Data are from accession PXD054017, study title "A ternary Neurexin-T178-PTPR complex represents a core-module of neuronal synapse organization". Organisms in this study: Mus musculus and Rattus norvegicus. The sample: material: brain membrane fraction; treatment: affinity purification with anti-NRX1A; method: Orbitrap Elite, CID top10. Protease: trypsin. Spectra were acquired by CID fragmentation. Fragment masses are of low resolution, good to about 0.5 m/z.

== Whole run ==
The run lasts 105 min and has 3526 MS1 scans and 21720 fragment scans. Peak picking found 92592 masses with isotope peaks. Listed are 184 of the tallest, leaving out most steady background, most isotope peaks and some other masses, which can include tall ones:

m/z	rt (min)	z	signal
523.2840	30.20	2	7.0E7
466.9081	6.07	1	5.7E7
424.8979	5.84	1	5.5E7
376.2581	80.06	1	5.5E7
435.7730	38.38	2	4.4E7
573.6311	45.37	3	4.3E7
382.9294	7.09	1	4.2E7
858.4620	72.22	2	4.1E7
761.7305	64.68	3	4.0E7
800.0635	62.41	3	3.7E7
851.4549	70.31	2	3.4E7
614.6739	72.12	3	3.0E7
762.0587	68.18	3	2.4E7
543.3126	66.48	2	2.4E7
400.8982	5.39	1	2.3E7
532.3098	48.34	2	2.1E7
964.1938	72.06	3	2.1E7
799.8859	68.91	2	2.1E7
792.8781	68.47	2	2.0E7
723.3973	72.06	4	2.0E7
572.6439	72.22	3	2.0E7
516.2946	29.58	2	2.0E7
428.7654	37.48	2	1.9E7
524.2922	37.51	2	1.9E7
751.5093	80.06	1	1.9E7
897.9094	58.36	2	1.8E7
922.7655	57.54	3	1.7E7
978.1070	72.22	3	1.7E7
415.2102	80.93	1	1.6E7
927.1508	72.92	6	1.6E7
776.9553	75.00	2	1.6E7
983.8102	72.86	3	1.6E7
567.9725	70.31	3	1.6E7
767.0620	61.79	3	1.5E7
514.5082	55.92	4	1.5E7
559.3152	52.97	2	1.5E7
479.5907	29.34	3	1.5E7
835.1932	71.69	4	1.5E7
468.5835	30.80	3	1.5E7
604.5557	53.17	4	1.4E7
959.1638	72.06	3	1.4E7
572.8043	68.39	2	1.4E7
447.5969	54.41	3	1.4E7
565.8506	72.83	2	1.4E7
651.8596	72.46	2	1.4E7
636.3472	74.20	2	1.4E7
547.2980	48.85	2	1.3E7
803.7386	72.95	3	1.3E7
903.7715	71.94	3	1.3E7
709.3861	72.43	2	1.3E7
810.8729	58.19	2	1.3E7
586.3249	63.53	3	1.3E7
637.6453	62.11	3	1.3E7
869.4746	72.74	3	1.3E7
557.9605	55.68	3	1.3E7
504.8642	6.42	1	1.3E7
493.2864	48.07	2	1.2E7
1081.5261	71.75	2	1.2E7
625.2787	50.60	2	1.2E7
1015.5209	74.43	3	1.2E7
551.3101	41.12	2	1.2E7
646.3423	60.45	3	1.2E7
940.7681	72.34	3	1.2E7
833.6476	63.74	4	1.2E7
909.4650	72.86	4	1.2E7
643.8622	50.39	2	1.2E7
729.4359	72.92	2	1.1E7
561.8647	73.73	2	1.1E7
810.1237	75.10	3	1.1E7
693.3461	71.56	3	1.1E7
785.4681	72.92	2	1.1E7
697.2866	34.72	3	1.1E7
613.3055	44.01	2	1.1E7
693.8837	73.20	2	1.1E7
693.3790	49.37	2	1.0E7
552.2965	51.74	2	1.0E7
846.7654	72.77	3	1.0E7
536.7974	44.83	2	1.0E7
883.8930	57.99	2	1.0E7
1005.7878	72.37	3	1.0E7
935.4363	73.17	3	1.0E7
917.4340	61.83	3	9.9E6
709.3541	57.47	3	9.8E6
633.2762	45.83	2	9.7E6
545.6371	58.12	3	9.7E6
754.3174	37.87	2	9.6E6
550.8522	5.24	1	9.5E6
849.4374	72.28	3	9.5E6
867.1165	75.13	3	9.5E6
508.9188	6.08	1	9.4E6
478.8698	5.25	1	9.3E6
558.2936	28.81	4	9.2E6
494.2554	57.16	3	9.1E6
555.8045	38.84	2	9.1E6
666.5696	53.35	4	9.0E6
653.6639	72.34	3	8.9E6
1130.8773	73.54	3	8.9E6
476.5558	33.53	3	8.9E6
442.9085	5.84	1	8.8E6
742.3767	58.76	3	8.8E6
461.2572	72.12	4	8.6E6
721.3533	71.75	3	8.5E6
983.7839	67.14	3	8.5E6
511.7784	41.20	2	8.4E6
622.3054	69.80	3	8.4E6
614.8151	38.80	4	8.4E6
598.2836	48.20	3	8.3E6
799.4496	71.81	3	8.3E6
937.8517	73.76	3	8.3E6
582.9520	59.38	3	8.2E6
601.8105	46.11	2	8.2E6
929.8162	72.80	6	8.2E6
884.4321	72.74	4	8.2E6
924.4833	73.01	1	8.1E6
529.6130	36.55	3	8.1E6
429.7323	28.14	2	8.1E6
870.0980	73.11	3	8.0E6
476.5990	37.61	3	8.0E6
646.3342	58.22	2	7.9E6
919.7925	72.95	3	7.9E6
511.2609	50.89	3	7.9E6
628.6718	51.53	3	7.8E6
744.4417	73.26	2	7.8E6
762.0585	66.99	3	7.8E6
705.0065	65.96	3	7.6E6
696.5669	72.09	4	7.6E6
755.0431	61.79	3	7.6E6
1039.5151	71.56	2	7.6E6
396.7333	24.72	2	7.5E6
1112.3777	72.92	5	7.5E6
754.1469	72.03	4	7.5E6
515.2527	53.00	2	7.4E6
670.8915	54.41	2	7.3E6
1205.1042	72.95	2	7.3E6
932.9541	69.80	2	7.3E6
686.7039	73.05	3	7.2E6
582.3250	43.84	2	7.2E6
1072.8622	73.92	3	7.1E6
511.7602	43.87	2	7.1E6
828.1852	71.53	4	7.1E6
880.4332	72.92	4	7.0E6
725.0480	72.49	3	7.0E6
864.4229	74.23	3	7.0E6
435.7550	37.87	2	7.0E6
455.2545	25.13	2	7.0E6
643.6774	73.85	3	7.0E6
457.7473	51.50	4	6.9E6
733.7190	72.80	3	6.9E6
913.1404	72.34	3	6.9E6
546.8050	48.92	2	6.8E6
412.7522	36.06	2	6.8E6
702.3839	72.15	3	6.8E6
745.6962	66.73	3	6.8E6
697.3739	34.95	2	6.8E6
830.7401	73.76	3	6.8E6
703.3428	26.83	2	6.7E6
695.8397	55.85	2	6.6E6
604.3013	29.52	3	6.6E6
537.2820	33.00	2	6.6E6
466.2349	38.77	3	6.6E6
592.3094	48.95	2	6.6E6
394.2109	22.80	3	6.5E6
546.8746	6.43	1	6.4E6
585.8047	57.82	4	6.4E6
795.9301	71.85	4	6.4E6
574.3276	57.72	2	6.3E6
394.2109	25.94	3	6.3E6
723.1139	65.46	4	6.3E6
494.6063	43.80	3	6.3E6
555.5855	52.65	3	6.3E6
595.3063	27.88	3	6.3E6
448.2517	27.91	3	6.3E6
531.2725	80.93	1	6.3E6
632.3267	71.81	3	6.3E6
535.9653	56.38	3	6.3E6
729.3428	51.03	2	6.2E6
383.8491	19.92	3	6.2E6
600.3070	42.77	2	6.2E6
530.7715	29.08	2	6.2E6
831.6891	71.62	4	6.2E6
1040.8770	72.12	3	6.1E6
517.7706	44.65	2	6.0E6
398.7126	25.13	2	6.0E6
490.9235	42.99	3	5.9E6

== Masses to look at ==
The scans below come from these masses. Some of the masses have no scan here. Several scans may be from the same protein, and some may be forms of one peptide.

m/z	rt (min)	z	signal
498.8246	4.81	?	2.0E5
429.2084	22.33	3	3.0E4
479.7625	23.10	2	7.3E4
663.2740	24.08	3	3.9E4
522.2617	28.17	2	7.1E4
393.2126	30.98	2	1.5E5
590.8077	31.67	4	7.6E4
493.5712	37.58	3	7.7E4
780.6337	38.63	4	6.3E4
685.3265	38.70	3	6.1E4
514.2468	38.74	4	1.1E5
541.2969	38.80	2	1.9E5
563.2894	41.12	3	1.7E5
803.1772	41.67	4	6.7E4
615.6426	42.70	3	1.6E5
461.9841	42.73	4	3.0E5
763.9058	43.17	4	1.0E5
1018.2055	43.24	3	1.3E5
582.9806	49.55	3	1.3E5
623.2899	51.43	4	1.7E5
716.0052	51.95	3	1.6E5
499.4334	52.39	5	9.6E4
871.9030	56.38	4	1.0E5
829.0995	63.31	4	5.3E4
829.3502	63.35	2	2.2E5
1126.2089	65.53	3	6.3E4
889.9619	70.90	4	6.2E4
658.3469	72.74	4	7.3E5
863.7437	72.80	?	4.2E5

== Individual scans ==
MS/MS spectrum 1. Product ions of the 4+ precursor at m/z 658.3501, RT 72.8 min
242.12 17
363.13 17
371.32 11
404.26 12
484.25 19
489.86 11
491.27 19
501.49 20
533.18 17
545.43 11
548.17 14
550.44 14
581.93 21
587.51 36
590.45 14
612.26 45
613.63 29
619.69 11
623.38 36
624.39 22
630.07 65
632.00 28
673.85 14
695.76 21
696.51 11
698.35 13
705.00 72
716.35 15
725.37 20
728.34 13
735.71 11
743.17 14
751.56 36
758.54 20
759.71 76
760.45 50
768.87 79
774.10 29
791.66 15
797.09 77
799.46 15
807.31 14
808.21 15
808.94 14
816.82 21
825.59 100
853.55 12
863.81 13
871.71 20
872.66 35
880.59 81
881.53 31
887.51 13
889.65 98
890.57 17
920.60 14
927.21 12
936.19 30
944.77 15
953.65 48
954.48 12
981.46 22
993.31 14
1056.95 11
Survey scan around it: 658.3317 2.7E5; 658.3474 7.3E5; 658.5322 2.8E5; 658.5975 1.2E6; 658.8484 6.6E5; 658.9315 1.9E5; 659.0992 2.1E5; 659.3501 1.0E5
Fragment ions:
mz,ion
404.26,y3
533.18,y4
705.00,y11(2+)
768.87,y12(2+)
825.59,y13(2+)
889.65,y14(2+)
953.65,y15(2+)
673.85,y16(3+)
759.71,y18(3+)
242.12,b2
484.25,b4
612.26,b5
725.37,b6
853.55,b7
981.46,b8
993.31,b16(2+)
Top candidate: LQLEQIQQLQQQLHQQLEEQK 0.99
Source protein: Protein piccolo (Pclo, Q9QYX7)

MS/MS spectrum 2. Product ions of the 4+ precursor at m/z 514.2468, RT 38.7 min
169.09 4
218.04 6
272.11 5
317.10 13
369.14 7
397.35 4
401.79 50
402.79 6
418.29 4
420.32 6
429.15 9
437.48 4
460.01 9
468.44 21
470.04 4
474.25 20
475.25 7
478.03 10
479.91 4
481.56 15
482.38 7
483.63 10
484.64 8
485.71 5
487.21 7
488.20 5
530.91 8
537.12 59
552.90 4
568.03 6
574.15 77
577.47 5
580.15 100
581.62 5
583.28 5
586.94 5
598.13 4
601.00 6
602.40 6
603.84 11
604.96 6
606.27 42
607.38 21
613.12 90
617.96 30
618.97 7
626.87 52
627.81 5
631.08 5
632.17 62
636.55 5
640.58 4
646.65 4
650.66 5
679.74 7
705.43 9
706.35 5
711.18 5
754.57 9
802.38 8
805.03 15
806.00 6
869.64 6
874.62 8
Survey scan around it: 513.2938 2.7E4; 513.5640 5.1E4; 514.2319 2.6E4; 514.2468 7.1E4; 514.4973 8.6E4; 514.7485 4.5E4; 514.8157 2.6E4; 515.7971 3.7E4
Fragment ions:
mz,ion
420.32,y3
606.27,y4
705.43,y5
802.38,y6
401.79,y6(2+)
474.25,y11(3+)
754.57,y12(2+)
805.03,y13(2+)
537.12,y13(3+)
869.64,y14(2+)
580.15,y14(3+)
613.12,y15(3+)
632.17,y16(3+)
218.04,b2
317.10,b3
626.87,b11(2+)
483.63,b13(3+)
874.62,b15(2+)
617.96,b11-H2O(2+)
607.38,y4+i
706.35,y5+i
Top candidate: C[+57.0215]GVETSNNRPHPVWLC[+57.0215]K 0.99
Source protein: Rabphilin-3A (Rph3a, P47708)

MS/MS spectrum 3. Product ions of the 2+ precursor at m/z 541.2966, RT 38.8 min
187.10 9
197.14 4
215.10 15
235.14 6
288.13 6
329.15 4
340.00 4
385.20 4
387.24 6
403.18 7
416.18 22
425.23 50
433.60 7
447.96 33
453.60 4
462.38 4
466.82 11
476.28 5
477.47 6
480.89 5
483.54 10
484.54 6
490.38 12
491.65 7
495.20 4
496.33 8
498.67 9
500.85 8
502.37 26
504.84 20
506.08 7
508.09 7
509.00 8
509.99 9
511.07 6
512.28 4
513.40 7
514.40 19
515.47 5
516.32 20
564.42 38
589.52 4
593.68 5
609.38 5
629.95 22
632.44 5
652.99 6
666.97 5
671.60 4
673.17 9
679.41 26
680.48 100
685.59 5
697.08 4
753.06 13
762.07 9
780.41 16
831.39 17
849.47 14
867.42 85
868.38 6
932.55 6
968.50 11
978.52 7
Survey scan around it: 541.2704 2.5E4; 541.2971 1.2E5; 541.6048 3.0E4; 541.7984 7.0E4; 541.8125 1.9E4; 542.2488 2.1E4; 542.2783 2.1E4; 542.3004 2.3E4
Fragment ions:
mz,ion
288.13,y2
387.24,y3
516.32,y4
679.41,y5
780.41,y6
867.42,y7
968.50,y8
215.10,b2
403.18,b4
849.47,y7-H2O
425.23,y7-H2O(2+)
197.14,b2-H2O
385.20,b4-H2O
187.10,a2
868.38,y7+i
Top candidate: ITSTYEVIR 0.99
Source protein: Protein piccolo (Pclo, Q9QYX7)

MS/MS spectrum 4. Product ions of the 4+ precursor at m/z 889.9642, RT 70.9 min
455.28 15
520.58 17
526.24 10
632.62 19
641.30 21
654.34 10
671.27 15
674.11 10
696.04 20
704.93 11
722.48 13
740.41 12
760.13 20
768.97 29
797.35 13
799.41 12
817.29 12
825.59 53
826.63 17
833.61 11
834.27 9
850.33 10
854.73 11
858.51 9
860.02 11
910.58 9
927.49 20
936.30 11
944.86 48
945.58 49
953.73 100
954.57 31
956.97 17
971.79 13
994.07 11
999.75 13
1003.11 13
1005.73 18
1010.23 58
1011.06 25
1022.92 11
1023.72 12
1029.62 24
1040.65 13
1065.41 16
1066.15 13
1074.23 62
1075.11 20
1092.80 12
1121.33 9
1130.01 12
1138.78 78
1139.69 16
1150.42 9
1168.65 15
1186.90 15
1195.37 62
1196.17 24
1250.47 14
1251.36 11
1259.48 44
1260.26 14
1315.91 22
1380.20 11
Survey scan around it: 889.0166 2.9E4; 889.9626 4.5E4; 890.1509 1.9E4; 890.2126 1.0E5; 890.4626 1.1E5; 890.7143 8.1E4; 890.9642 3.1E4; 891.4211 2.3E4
Relative to scan 1, the neutral mass is about 926.46 Da heavier. Recurring here: that scan's y11(2+), y12(2+), y13(2+) and y15(2+). Shifted by that mass: scan 1's b2 to 1168.65 (b10 here).
Fragment ions:
mz,ion
704.93,y11(2+)
768.97,y12(2+)
825.59,y13(2+)
953.73,y15(2+)
1010.23,y16(2+)
1074.23,y17(2+)
1138.78,y18(2+)
1195.37,y19(2+)
797.35,y19(3+)
1315.91,y21(2+)
1380.20,y22(2+)
1005.73,y24(3+)
671.27,b6
799.41,b7
927.49,b8
1040.65,b9
1168.65,b10
526.24,b5-NH3
654.34,b6-NH3
945.58,b16-H2O(2+)
1259.48,y20(2+) or b21(2+)
Top candidate: QETLAQQQLQLEQIQQLQQQLHQQLEEQK 0.99
Source protein: Protein piccolo (Pclo, Q9QYX7)

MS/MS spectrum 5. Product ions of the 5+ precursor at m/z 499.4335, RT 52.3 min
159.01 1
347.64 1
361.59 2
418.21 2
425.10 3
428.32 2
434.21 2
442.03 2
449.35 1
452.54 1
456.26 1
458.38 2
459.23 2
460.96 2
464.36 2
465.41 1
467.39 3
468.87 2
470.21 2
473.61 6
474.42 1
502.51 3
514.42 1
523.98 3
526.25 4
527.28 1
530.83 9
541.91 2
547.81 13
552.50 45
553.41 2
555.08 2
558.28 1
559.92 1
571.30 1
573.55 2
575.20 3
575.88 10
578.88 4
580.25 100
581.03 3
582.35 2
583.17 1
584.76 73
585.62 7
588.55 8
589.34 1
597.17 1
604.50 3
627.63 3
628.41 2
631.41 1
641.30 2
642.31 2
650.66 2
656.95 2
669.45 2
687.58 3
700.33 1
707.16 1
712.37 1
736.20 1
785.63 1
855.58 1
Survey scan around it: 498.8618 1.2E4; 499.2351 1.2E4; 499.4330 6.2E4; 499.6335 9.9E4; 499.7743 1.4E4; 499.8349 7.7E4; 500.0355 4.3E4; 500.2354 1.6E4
Fragment ions:
mz,ion
526.25,y4
641.30,y5
467.39,y11(3+)
669.45,y17(3+)
547.81,b11(2+) or y14(3+)
527.28,y4+i
Top candidate: GTESLDHLAGLSHYYHADTSYR 0.90
Source protein: Protein piccolo (Pclo, Q9QYX7)

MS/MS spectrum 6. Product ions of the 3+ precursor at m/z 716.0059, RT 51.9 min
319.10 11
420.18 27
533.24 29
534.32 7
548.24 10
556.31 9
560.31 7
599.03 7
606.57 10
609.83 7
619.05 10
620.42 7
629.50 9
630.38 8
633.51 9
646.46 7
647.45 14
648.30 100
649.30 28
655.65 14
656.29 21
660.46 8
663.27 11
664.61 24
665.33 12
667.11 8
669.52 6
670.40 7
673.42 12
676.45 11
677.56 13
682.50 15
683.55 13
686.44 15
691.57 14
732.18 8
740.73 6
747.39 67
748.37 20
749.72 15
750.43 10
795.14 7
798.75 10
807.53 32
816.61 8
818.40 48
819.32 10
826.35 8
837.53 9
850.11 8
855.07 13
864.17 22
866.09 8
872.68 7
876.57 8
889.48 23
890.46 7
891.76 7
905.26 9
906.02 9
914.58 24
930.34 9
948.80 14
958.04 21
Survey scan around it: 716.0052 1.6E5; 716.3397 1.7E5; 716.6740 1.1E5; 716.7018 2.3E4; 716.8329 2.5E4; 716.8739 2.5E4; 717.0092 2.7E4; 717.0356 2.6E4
Fragment ions:
mz,ion
319.10,y3
420.18,y4
533.24,y5
648.30,y6
747.39,y7
818.40,y8
889.48,y9
560.31,y11(2+)
548.24,b5
663.27,b6
826.35,b7
629.50,b12(2+)
749.72,b15(2+)
807.53,b16(2+)
914.58,b18(2+)
958.04,b19(2+)
620.42,b12-H2O(2+)
534.32,y5+i
649.30,y6+i
748.37,y7+i
819.32,y8+i
890.46,y9+i
Top candidate: SKNAFDYSGGTEAAVDLTSGR 0.99
Source protein: Protein piccolo (Pclo, Q9QYX7)

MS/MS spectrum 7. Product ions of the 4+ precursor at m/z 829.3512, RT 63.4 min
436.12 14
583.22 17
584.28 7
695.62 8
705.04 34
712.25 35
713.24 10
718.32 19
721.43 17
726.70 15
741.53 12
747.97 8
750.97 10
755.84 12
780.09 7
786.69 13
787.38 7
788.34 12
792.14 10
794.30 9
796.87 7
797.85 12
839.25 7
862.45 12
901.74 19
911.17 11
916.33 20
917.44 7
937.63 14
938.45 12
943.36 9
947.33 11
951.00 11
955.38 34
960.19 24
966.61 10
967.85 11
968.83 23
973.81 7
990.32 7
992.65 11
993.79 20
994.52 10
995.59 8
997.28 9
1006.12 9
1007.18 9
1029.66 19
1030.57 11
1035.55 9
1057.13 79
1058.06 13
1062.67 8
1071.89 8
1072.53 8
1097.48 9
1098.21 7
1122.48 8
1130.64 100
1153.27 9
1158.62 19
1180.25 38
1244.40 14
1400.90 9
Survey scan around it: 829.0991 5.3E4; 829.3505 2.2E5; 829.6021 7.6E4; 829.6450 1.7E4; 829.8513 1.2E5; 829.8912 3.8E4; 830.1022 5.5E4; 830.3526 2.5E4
Fragment ions:
mz,ion
436.12,y3
583.22,y4
712.25,y5
955.38,y7
1097.48,y17(2+)
1062.67,y25(3+)
1007.18,b8
992.65,b16(2+)
1057.13,b17(2+)
705.04,b17(3+)
1130.64,b18(2+)
1180.25,b19(2+)
1244.40,b20(2+)
911.17,b22(3+)
960.19,b23(3+)
990.32,b8-NH3
797.85,b13-H2O(2+)
584.28,y4+i
713.24,y5+i
Top candidate: KGEVSC[+57.0215]C[+57.0215]WIC[+57.0215]TAC[+57.0215]KENEFVQDEFTC[+57.0215]R as its M+1 isotope 0.99
Source protein: Metabotropic glutamate receptor 1 (Grm1, P97772)

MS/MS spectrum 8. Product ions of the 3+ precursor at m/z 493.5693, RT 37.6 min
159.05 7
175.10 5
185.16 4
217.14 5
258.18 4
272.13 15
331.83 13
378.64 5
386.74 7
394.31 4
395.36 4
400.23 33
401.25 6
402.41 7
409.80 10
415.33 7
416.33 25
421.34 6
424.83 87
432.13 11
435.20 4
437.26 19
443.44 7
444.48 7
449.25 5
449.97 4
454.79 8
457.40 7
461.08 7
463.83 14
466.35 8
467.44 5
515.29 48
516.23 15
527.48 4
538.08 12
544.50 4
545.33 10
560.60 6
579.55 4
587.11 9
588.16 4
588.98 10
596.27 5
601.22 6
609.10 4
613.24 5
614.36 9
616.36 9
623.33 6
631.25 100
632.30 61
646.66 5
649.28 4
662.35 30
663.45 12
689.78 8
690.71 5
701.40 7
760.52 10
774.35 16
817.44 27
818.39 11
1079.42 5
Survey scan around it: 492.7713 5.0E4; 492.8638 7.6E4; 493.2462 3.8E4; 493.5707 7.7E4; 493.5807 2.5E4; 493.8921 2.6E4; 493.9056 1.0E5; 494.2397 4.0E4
Fragment ions:
mz,ion
175.10,y1
272.13,y2
400.23,y3
515.29,y4
662.35,y5
331.83,y5(2+)
424.83,y6(2+)
415.33,b3
631.25,b5
817.44,b6
1079.42,b8
613.24,b5-H2O
159.05,immonium W
401.25,y3+i
663.45,y5+i
818.39,b6+i
Top candidate: REETDWFDKPR 0.99
Source protein: Protein piccolo (Pclo, Q9QYX7)

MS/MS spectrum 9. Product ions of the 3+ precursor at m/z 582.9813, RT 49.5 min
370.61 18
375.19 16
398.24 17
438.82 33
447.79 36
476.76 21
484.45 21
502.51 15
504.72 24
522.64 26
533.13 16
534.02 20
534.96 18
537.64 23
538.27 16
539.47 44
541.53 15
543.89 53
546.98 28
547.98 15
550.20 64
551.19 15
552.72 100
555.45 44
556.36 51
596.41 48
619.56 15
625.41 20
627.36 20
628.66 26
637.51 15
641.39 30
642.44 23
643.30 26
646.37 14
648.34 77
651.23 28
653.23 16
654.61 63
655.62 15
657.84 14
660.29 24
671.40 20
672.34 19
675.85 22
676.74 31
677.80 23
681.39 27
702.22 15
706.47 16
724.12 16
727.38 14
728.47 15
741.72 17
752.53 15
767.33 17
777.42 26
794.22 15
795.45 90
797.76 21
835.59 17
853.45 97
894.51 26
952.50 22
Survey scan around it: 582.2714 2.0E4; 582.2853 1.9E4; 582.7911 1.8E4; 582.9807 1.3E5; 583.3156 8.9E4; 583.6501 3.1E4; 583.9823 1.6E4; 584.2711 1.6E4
Fragment ions:
mz,ion
375.19,y3
648.34,y6
795.45,y7
894.51,y8
447.79,y8(2+)
552.72,y10(2+)
596.41,y11(2+)
660.29,y12(2+)
556.36,b5
643.30,b6
853.45,b8
952.50,b9
476.76,b9(2+)
550.20,b10(2+)
637.51,b12(2+)
777.42,y7-H2O
538.27,b5-H2O
Top candidate: VSLQQSPLVM[+15.9949]SSVVEK 0.99
Source protein: Protein piccolo (Pclo, Q9QYX7)

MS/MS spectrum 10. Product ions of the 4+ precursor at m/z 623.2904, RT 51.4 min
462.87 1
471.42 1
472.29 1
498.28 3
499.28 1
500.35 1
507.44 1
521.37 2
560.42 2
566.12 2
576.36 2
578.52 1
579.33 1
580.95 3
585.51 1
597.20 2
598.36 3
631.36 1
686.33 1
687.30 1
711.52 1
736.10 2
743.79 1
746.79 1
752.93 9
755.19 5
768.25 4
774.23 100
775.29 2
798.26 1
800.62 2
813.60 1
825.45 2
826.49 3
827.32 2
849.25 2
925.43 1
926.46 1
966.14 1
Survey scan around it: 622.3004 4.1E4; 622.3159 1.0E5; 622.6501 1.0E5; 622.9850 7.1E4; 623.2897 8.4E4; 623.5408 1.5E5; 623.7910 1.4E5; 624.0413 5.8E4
Fragment ions:
mz,ion
755.19,y20(3+)
774.23,y21(3+)
Top candidate: GIGGM[+15.9949]KPSM[+15.9949]SDTNLAEAGHFFYK 0.90
Source protein: Protein piccolo (Pclo, Q9QYX7)

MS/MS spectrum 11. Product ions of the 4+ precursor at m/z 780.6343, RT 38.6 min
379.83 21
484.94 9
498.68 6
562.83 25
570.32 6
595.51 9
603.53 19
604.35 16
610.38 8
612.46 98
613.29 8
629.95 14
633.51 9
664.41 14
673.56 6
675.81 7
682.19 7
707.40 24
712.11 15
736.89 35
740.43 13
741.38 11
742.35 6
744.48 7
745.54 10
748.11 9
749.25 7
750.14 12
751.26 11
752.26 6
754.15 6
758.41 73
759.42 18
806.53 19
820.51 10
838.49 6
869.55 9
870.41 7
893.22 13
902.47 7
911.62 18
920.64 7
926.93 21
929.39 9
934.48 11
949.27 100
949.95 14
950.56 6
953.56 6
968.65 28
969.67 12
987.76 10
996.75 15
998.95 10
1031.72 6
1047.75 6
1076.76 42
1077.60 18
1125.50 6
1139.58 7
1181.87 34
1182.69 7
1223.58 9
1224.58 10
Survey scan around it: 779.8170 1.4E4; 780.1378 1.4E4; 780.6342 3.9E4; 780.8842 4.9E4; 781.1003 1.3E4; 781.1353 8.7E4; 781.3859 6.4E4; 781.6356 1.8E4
Fragment ions:
mz,ion
758.41,y8
379.83,y8(2+)
968.65,y10
484.94,y10(2+)
949.27,y18(2+)
998.95,y19(2+)
740.43,b7
562.83,b10(2+)
1223.58,b11
612.46,b11(2+)
902.47,b16(2+)
996.75,b18(2+)
1076.76,b19(2+)
1181.87,b21(2+)
950.56,y10-H2O
987.76,b18-H2O(2+)
759.42,y8+i
969.67,y10+i
Top candidate: HVSSNQSQQQVPEKPETSC[+57.0215]PLPSGSLAAR 0.90
Source protein: Junctional cadherin 5-associated protein (Jcad, Q5DTX6)

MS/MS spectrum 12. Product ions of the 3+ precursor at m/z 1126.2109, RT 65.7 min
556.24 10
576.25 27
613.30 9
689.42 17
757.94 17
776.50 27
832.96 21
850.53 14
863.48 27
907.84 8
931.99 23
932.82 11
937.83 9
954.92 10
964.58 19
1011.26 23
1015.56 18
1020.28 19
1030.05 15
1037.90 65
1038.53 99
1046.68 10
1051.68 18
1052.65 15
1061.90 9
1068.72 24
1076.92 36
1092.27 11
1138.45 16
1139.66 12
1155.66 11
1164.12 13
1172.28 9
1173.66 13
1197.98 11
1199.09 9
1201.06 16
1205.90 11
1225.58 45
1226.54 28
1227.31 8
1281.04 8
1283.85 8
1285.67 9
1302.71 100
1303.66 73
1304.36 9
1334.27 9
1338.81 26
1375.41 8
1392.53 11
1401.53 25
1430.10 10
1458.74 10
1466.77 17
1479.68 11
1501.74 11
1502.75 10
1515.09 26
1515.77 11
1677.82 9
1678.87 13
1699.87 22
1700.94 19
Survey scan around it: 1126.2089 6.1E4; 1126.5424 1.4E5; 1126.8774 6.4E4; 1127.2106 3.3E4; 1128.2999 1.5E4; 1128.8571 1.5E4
Fragment ions:
mz,ion
576.25,y6
689.42,y7
776.50,y8
863.48,y9
964.58,y10
1051.68,y11
1225.58,y13
1338.81,y14
1501.74,y15
1699.87,y17
850.53,y17(2+)
931.99,y18(2+)
1037.90,y20(2+)
1466.77,y27(2+)
1173.66,b10
1302.71,b11
757.94,b13(2+)
1677.82,b14
1020.28,b17(2+)
1076.92,b18(2+)
1401.53,b25(2+)
1155.66,b10-H2O
1011.26,b17-H2O(2+)
1285.67,b11-NH3 or y24-H2O(2+)
1052.65,y11+i
1226.54,y13+i
1303.66,b11+i
1502.75,y15+i
1700.94,y17+i
Top candidate: FSPIQESRDLEPDYPTYLSSSTSSIGGISSR 0.99
Source protein: Protein piccolo (Pclo, Q9QYX7)

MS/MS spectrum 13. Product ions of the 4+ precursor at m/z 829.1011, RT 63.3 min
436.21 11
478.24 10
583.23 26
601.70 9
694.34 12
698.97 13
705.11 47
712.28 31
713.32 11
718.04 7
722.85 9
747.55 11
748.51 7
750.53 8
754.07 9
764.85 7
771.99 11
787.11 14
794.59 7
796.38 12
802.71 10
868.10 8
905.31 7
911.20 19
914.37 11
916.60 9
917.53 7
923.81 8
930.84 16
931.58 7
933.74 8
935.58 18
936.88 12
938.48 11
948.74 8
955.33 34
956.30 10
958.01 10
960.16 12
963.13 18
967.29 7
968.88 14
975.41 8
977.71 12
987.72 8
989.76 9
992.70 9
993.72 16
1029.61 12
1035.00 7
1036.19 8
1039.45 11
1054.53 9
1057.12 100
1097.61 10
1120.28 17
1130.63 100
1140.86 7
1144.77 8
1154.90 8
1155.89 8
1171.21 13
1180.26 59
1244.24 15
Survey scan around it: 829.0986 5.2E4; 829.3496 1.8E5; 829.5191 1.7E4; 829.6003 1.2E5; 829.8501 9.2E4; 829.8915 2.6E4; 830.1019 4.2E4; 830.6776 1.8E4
Fragment ions:
mz,ion
436.21,y3
583.23,y4
712.28,y5
955.33,y7
478.24,y7(2+)
1054.53,y8
722.85,y11(2+)
931.58,y14(2+)
1097.61,y17(2+)
1120.28,b9
935.58,b15(2+)
992.70,b16(2+)
1057.12,b17(2+)
705.11,b17(3+)
1130.63,b18(2+)
1180.26,b19(2+)
1244.24,b20(2+)
868.10,b21(3+)
911.20,b22(3+)
694.34,y5-H2O
938.48,y21(3+) or y7-NH3
713.32,y5+i
956.30,y7+i
Top candidate: KGEVSC[+57.0215]C[+57.0215]WIC[+57.0215]TAC[+57.0215]KENEFVQDEFTC[+57.0215]R 0.99
Source protein: Metabotropic glutamate receptor 1 (Grm1, P97772)

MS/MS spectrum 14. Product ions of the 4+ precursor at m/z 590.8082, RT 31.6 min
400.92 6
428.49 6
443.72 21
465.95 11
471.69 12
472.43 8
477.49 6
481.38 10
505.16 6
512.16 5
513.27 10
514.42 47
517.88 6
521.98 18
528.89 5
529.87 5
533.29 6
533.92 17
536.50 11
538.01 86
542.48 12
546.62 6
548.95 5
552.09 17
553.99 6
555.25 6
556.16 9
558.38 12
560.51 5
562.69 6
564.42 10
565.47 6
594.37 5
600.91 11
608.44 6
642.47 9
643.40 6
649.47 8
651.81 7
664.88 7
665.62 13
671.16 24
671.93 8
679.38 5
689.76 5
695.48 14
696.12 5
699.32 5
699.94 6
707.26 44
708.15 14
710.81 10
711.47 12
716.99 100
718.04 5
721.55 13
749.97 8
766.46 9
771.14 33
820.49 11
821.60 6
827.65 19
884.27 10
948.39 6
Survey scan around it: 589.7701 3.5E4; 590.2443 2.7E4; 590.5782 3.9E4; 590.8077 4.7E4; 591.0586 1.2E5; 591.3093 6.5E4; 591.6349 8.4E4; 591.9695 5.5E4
Fragment ions:
mz,ion
707.26,y6
820.49,y7
948.39,y8
716.99,y18(3+)
642.47,b11(2+)
471.69,b12(3+)
771.14,b13(2+)
514.42,b13(3+)
827.65,b14(2+)
884.27,b15(2+) or y15(2+)
708.15,y6+i
821.60,y7+i
Top candidate: LVHSRPLSQHQEQILQM[+15.9949]N[+0.9840]GK 0.90
Source protein: Protein piccolo (Pclo, Q9QYX7)

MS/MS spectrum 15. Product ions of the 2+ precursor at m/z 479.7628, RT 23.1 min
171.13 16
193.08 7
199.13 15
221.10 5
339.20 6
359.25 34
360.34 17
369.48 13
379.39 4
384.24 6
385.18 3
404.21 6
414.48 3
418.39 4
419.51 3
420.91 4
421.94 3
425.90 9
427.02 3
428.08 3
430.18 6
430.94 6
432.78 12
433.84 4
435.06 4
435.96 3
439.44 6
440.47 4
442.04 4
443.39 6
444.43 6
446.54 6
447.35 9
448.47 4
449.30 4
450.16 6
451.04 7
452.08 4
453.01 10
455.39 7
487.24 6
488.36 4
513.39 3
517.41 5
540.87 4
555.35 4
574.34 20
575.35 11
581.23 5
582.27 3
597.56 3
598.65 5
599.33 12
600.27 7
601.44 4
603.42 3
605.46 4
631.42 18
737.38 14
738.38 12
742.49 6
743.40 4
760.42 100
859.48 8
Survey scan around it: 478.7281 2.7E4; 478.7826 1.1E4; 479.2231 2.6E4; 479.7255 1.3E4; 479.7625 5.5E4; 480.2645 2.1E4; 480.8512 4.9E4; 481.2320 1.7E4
Fragment ions:
mz,ion
404.21,y3
517.41,y4
631.42,y5
760.42,y6
859.48,y7
199.13,b2
555.35,b5
742.49,y6-H2O
171.13,a2
Top candidate: VVENLQEK 0.99
Source protein: Junctional cadherin 5-associated protein (Jcad, Q5DTX6)

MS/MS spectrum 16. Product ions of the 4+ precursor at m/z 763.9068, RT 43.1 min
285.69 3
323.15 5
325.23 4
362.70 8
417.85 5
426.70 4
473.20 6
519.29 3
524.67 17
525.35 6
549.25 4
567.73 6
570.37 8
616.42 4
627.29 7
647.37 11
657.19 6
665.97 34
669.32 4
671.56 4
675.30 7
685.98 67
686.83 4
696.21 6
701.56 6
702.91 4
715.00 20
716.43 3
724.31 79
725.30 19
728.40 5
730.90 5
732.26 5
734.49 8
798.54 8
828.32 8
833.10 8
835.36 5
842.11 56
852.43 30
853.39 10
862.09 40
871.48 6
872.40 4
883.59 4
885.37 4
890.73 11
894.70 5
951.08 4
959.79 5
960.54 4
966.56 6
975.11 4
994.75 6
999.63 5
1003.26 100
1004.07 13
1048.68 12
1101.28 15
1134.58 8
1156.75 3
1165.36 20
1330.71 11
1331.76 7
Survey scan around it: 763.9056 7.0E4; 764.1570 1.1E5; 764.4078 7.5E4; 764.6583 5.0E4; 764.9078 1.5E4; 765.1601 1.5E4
Fragment ions:
mz,ion
473.20,y5
570.37,y6
285.69,y6(2+)
627.29,y7
724.31,y8
362.70,y8(2+)
852.43,y9
426.70,y9(2+)
1048.68,y11
524.67,y11(2+)
685.98,y14(2+)
862.09,y18(2+)
828.32,y26(3+)
966.56,b10
1134.58,b12
616.42,b13(2+)
1330.71,b14
665.97,b14(2+)
842.11,b18(2+)
890.73,b19(2+)
1003.26,b21(2+)
1101.28,b23(2+)
1165.36,b24(2+)
835.36,y9-NH3
833.10,b18-H2O(2+)
725.30,y8+i
853.39,y9+i
1331.76,b14+i
Top candidate: ANSVQAARPAPAPVPSPAPPQPVQPGPPGGSR 0.99
Source protein: Rabphilin-3A (Rph3a, P47708)

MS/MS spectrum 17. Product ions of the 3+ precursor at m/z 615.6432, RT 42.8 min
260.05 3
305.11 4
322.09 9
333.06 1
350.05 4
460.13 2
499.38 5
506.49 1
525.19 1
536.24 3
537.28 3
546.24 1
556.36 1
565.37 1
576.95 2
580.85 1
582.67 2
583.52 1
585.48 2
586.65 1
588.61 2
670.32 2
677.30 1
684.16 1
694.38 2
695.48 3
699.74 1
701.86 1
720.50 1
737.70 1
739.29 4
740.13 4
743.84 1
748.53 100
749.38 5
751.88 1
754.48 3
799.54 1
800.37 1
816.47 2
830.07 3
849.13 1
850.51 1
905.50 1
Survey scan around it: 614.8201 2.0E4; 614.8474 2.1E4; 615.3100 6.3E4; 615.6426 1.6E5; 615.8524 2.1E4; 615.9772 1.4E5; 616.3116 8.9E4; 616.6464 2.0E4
Fragment ions:
mz,ion
748.53,y13(2+)
499.38,y13(3+)
830.07,y14(2+)
350.05,b2
322.09,a2
Top candidate: WYPLKEQTESIEHGK 0.90
Source protein: Protein piccolo (Pclo, Q9QYX7)

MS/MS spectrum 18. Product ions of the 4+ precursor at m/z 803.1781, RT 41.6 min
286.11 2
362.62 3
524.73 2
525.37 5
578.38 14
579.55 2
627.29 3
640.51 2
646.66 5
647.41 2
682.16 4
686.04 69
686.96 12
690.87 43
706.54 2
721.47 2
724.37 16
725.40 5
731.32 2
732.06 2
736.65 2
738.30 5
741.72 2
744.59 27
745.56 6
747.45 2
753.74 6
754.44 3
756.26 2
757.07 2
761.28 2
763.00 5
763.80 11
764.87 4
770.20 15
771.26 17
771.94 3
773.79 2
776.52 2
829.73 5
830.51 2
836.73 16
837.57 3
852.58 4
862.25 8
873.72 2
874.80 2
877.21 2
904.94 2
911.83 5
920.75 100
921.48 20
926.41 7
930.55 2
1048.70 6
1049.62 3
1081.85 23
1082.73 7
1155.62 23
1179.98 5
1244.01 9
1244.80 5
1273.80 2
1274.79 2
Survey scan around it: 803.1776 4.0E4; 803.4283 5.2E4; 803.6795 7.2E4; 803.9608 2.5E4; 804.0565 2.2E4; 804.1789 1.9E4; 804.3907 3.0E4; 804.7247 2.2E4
Compared with scan 16, this peptide measures about 157.09 Da heavier. The peaks in common include scan 16's y7, y8, y9, y11, y11(2+), y14(2+) and y18(2+). Shifted by that mass, divided by the ion's charge: scan 16's b14(2+) to 744.59 (b15(2+) here), b18(2+) to 920.75 (b19(2+) here), b21(2+) to 1081.85 (b22(2+) here), b24(2+) to 1244.01 (b25(2+) here).
Fragment ions:
mz,ion
627.29,y7
724.37,y8
852.58,y9
1048.70,y11
524.73,y11(2+)
686.04,y14(2+)
770.20,y16(2+)
862.25,y18(2+)
744.59,b15(2+)
836.73,b17(2+)
920.75,b19(2+)
1081.85,b22(2+)
1244.01,b25(2+)
725.40,y8+i
1049.62,y11+i
Top candidate: RAN[+0.9840]SVQAARPAPAPVPSPAPPQPVQPGPPGGSR 0.50 / RANSVQ[+0.9840]AARPAPAPVPSPAPPQPVQPGPPGGSR 0.15 / R[+0.9840]ANSVQAARPAPAPVPSPAPPQPVQPGPPGGSR 0.05 / anything else 0.30
Source protein: Rabphilin-3A (Rph3a, P47708), if the peptide is right

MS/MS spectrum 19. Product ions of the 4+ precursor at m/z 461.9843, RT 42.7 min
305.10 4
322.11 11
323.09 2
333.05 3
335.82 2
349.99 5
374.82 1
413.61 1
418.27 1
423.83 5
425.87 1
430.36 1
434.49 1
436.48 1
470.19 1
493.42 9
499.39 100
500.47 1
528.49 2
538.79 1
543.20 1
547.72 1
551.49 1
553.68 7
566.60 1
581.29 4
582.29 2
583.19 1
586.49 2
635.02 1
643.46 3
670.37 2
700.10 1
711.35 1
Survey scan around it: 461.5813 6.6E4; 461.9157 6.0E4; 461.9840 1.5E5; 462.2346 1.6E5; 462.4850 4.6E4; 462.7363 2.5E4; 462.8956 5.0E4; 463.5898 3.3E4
Fragment ions:
mz,ion
643.46,y11(2+)
499.39,y13(3+)
553.68,y14(3+)
349.99,b2
493.42,y13-H2O(3+)
322.11,a2
Top candidate: WYPLKEQTESIEHGK 0.99
Source protein: Protein piccolo (Pclo, Q9QYX7)

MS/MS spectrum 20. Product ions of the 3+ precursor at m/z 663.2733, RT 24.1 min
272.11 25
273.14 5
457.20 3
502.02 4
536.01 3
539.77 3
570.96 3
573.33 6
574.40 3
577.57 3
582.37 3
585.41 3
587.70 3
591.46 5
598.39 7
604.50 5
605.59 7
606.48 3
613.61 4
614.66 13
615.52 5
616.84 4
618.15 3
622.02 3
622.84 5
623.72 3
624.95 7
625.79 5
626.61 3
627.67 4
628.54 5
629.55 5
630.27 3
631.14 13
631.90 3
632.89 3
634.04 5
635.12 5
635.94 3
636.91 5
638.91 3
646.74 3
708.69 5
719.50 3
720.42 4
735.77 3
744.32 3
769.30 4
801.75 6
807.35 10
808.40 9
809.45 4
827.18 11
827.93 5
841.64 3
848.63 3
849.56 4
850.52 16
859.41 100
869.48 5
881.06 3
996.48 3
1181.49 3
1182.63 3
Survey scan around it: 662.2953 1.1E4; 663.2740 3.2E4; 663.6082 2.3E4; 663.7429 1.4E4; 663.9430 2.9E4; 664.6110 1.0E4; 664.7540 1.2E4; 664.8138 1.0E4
Fragment ions:
mz,ion
272.11,y2
573.33,y5
720.42,y6
807.35,y7
570.96,y10(2+)
604.50,b5
719.50,b6
1181.49,b10
591.46,b10(2+)
574.40,y5+i
Top candidate: VRGQYDEM[+15.9949]GESM[+15.9949]ADDPR 0.99
Source protein: Protein piccolo (Pclo, Q9QYX7)

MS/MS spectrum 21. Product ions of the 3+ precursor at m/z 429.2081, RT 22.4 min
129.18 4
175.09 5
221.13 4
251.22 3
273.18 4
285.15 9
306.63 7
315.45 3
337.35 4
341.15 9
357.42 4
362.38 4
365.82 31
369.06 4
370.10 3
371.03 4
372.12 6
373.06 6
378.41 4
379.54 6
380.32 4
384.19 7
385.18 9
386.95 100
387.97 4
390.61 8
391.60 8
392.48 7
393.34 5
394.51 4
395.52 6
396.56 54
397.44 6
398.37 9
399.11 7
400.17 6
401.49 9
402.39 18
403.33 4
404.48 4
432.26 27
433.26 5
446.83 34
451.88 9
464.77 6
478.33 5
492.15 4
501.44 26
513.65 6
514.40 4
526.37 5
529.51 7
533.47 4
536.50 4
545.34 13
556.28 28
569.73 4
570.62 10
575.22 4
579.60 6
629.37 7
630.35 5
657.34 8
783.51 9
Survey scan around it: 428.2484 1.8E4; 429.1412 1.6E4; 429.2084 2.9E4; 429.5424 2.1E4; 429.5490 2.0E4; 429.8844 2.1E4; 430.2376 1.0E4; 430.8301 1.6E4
Fragment ions:
mz,ion
175.09,y1
432.26,y3
545.34,y4
337.35,y5(2+)
365.82,y6(2+)
451.88,y8(2+)
501.44,y9(2+)
285.15,b2
384.19,b3
556.28,b5 or b10(2+)
433.26,y3+i
Top candidate: M[+15.9949]HVGDGKLPC[+57.0215]R 0.99
Source protein: Metabotropic glutamate receptor 1 (Grm1, P97772)

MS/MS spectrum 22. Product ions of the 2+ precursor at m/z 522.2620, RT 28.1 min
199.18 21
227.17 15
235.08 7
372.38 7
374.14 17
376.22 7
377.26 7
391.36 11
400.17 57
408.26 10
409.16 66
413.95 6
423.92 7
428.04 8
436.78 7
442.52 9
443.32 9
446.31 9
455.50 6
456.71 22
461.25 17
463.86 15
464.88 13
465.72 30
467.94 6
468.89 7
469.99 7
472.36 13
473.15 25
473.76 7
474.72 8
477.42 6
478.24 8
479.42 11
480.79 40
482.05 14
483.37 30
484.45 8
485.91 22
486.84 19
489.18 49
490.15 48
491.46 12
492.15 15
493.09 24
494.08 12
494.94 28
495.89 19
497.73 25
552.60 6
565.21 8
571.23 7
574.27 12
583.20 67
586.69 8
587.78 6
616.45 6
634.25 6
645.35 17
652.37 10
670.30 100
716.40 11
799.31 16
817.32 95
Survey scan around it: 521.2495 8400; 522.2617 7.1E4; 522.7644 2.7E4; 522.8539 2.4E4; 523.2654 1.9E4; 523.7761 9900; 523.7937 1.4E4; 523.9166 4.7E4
Fragment ions:
mz,ion
583.20,y5
670.30,y6
817.32,y7
409.16,y7(2+)
465.72,y8(2+)
227.17,b2
374.14,b3
461.25,b4
565.21,y5-H2O
799.31,y7-H2O
199.18,a2
Top candidate: LLM[+15.9949]SPTQTH 0.99
Source protein: Protein piccolo (Pclo, Q9QYX7)

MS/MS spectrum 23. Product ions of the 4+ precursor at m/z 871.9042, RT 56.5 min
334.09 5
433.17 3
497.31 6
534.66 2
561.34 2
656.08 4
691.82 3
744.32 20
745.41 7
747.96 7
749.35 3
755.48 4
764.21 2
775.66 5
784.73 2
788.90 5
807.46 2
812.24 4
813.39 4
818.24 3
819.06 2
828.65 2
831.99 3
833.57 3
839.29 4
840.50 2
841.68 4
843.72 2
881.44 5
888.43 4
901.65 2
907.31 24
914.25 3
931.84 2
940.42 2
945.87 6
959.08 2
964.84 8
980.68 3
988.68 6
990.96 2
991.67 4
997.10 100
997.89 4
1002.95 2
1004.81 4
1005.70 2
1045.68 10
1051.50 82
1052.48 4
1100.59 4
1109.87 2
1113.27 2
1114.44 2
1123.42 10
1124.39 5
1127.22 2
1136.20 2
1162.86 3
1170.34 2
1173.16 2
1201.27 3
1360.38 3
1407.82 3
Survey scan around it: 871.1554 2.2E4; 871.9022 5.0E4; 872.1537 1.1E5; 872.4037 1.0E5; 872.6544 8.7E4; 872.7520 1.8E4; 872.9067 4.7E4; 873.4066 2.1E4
Fragment ions:
mz,ion
744.32,y7
881.44,y8
940.42,y17(2+)
1360.38,y25(2+)
907.31,y25(3+)
997.10,y28(3+)
1051.50,y29(3+)
334.09,b2
497.31,b3
988.68,b17(2+)
745.41,y7+i
Top candidate: WM[+15.9949]YPGDGPLQSNDKEQLQAGWSVHPGAQTDR 0.98
Source protein: Rabphilin-3A (Rph3a, P47708)

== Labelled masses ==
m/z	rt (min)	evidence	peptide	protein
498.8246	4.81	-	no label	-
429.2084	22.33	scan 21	M[+15.9949]HVGDGKLPC[+57.0215]R	Grm1
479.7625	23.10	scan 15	VVENLQEK	Jcad
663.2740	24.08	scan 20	VRGQYDEM[+15.9949]GESM[+15.9949]ADDPR	Pclo
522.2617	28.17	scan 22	LLM[+15.9949]SPTQTH	Pclo
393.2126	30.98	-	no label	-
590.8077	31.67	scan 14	LVHSRPLSQHQEQILQM[+15.9949]N[+0.9840]GK	Pclo
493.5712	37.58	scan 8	REETDWFDKPR	Pclo
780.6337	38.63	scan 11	HVSSNQSQQQVPEKPETSC[+57.0215]PLPSGSLAAR	Jcad
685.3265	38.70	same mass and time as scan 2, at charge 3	C[+57.0215]GVETSNNRPHPVWLC[+57.0215]K	Rph3a
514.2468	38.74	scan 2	C[+57.0215]GVETSNNRPHPVWLC[+57.0215]K	Rph3a
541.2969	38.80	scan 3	ITSTYEVIR	Pclo
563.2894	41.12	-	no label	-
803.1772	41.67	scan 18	RAN[+0.9840]SVQAARPAPAPVPSPAPPQPVQPGPPGGSR (uncertain)	Rph3a, if the peptide is right
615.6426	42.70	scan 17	WYPLKEQTESIEHGK	Pclo
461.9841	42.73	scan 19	WYPLKEQTESIEHGK	Pclo
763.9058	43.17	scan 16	ANSVQAARPAPAPVPSPAPPQPVQPGPPGGSR	Rph3a
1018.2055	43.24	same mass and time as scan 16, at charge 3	ANSVQAARPAPAPVPSPAPPQPVQPGPPGGSR	Rph3a
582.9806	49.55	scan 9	VSLQQSPLVM[+15.9949]SSVVEK	Pclo
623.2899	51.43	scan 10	GIGGM[+15.9949]KPSM[+15.9949]SDTNLAEAGHFFYK	Pclo
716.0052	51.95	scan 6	SKNAFDYSGGTEAAVDLTSGR	Pclo
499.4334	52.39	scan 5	GTESLDHLAGLSHYYHADTSYR	Pclo
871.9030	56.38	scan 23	WM[+15.9949]YPGDGPLQSNDKEQLQAGWSVHPGAQTDR	Rph3a
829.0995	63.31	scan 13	KGEVSC[+57.0215]C[+57.0215]WIC[+57.0215]TAC[+57.0215]KENEFVQDEFTC[+57.0215]R	Grm1
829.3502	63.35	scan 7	KGEVSC[+57.0215]C[+57.0215]WIC[+57.0215]TAC[+57.0215]KENEFVQDEFTC[+57.0215]R as its M+1 isotope	Grm1
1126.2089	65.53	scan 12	FSPIQESRDLEPDYPTYLSSSTSSIGGISSR	Pclo
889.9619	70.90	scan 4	QETLAQQQLQLEQIQQLQQQLHQQLEEQK	Pclo
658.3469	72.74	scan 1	LQLEQIQQLQQQLHQQLEEQK	Pclo
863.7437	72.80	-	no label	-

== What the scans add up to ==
- Scans 1, 3, 4, 5, 6, 8, 9, 10, 12, 14, 17, 19, 20 and 22: 13 peptides of Protein piccolo (Pclo, Q9QYX7). These scans cover residues 2915-2958, 3212-3240, 3348-3364, 3902-3910, 4063-4084, 4131-4161, 4367-4377, 4395-4414, 4559-4574, 4750-4764 and 5060-5068 of its 5068 residues.
- Scans 2, 16 and 23: 3 peptides of Rabphilin-3A (Rph3a, P47708). These scans cover residues 9-39, 122-138 and 269-300 of its 681 residues. Scan 18 may belong here too.
- Scans 7, 13 and 21: 2 peptides of Metabotropic glutamate receptor 1 (Grm1, P97772). These scans cover residues 538-563 and 858-868 of its 1199 residues.
- Scans 11 and 15: 2 peptides of Junctional cadherin 5-associated protein (Jcad, Q5DTX6). These scans cover residues 368-396 and 1206-1213 of its 1320 residues.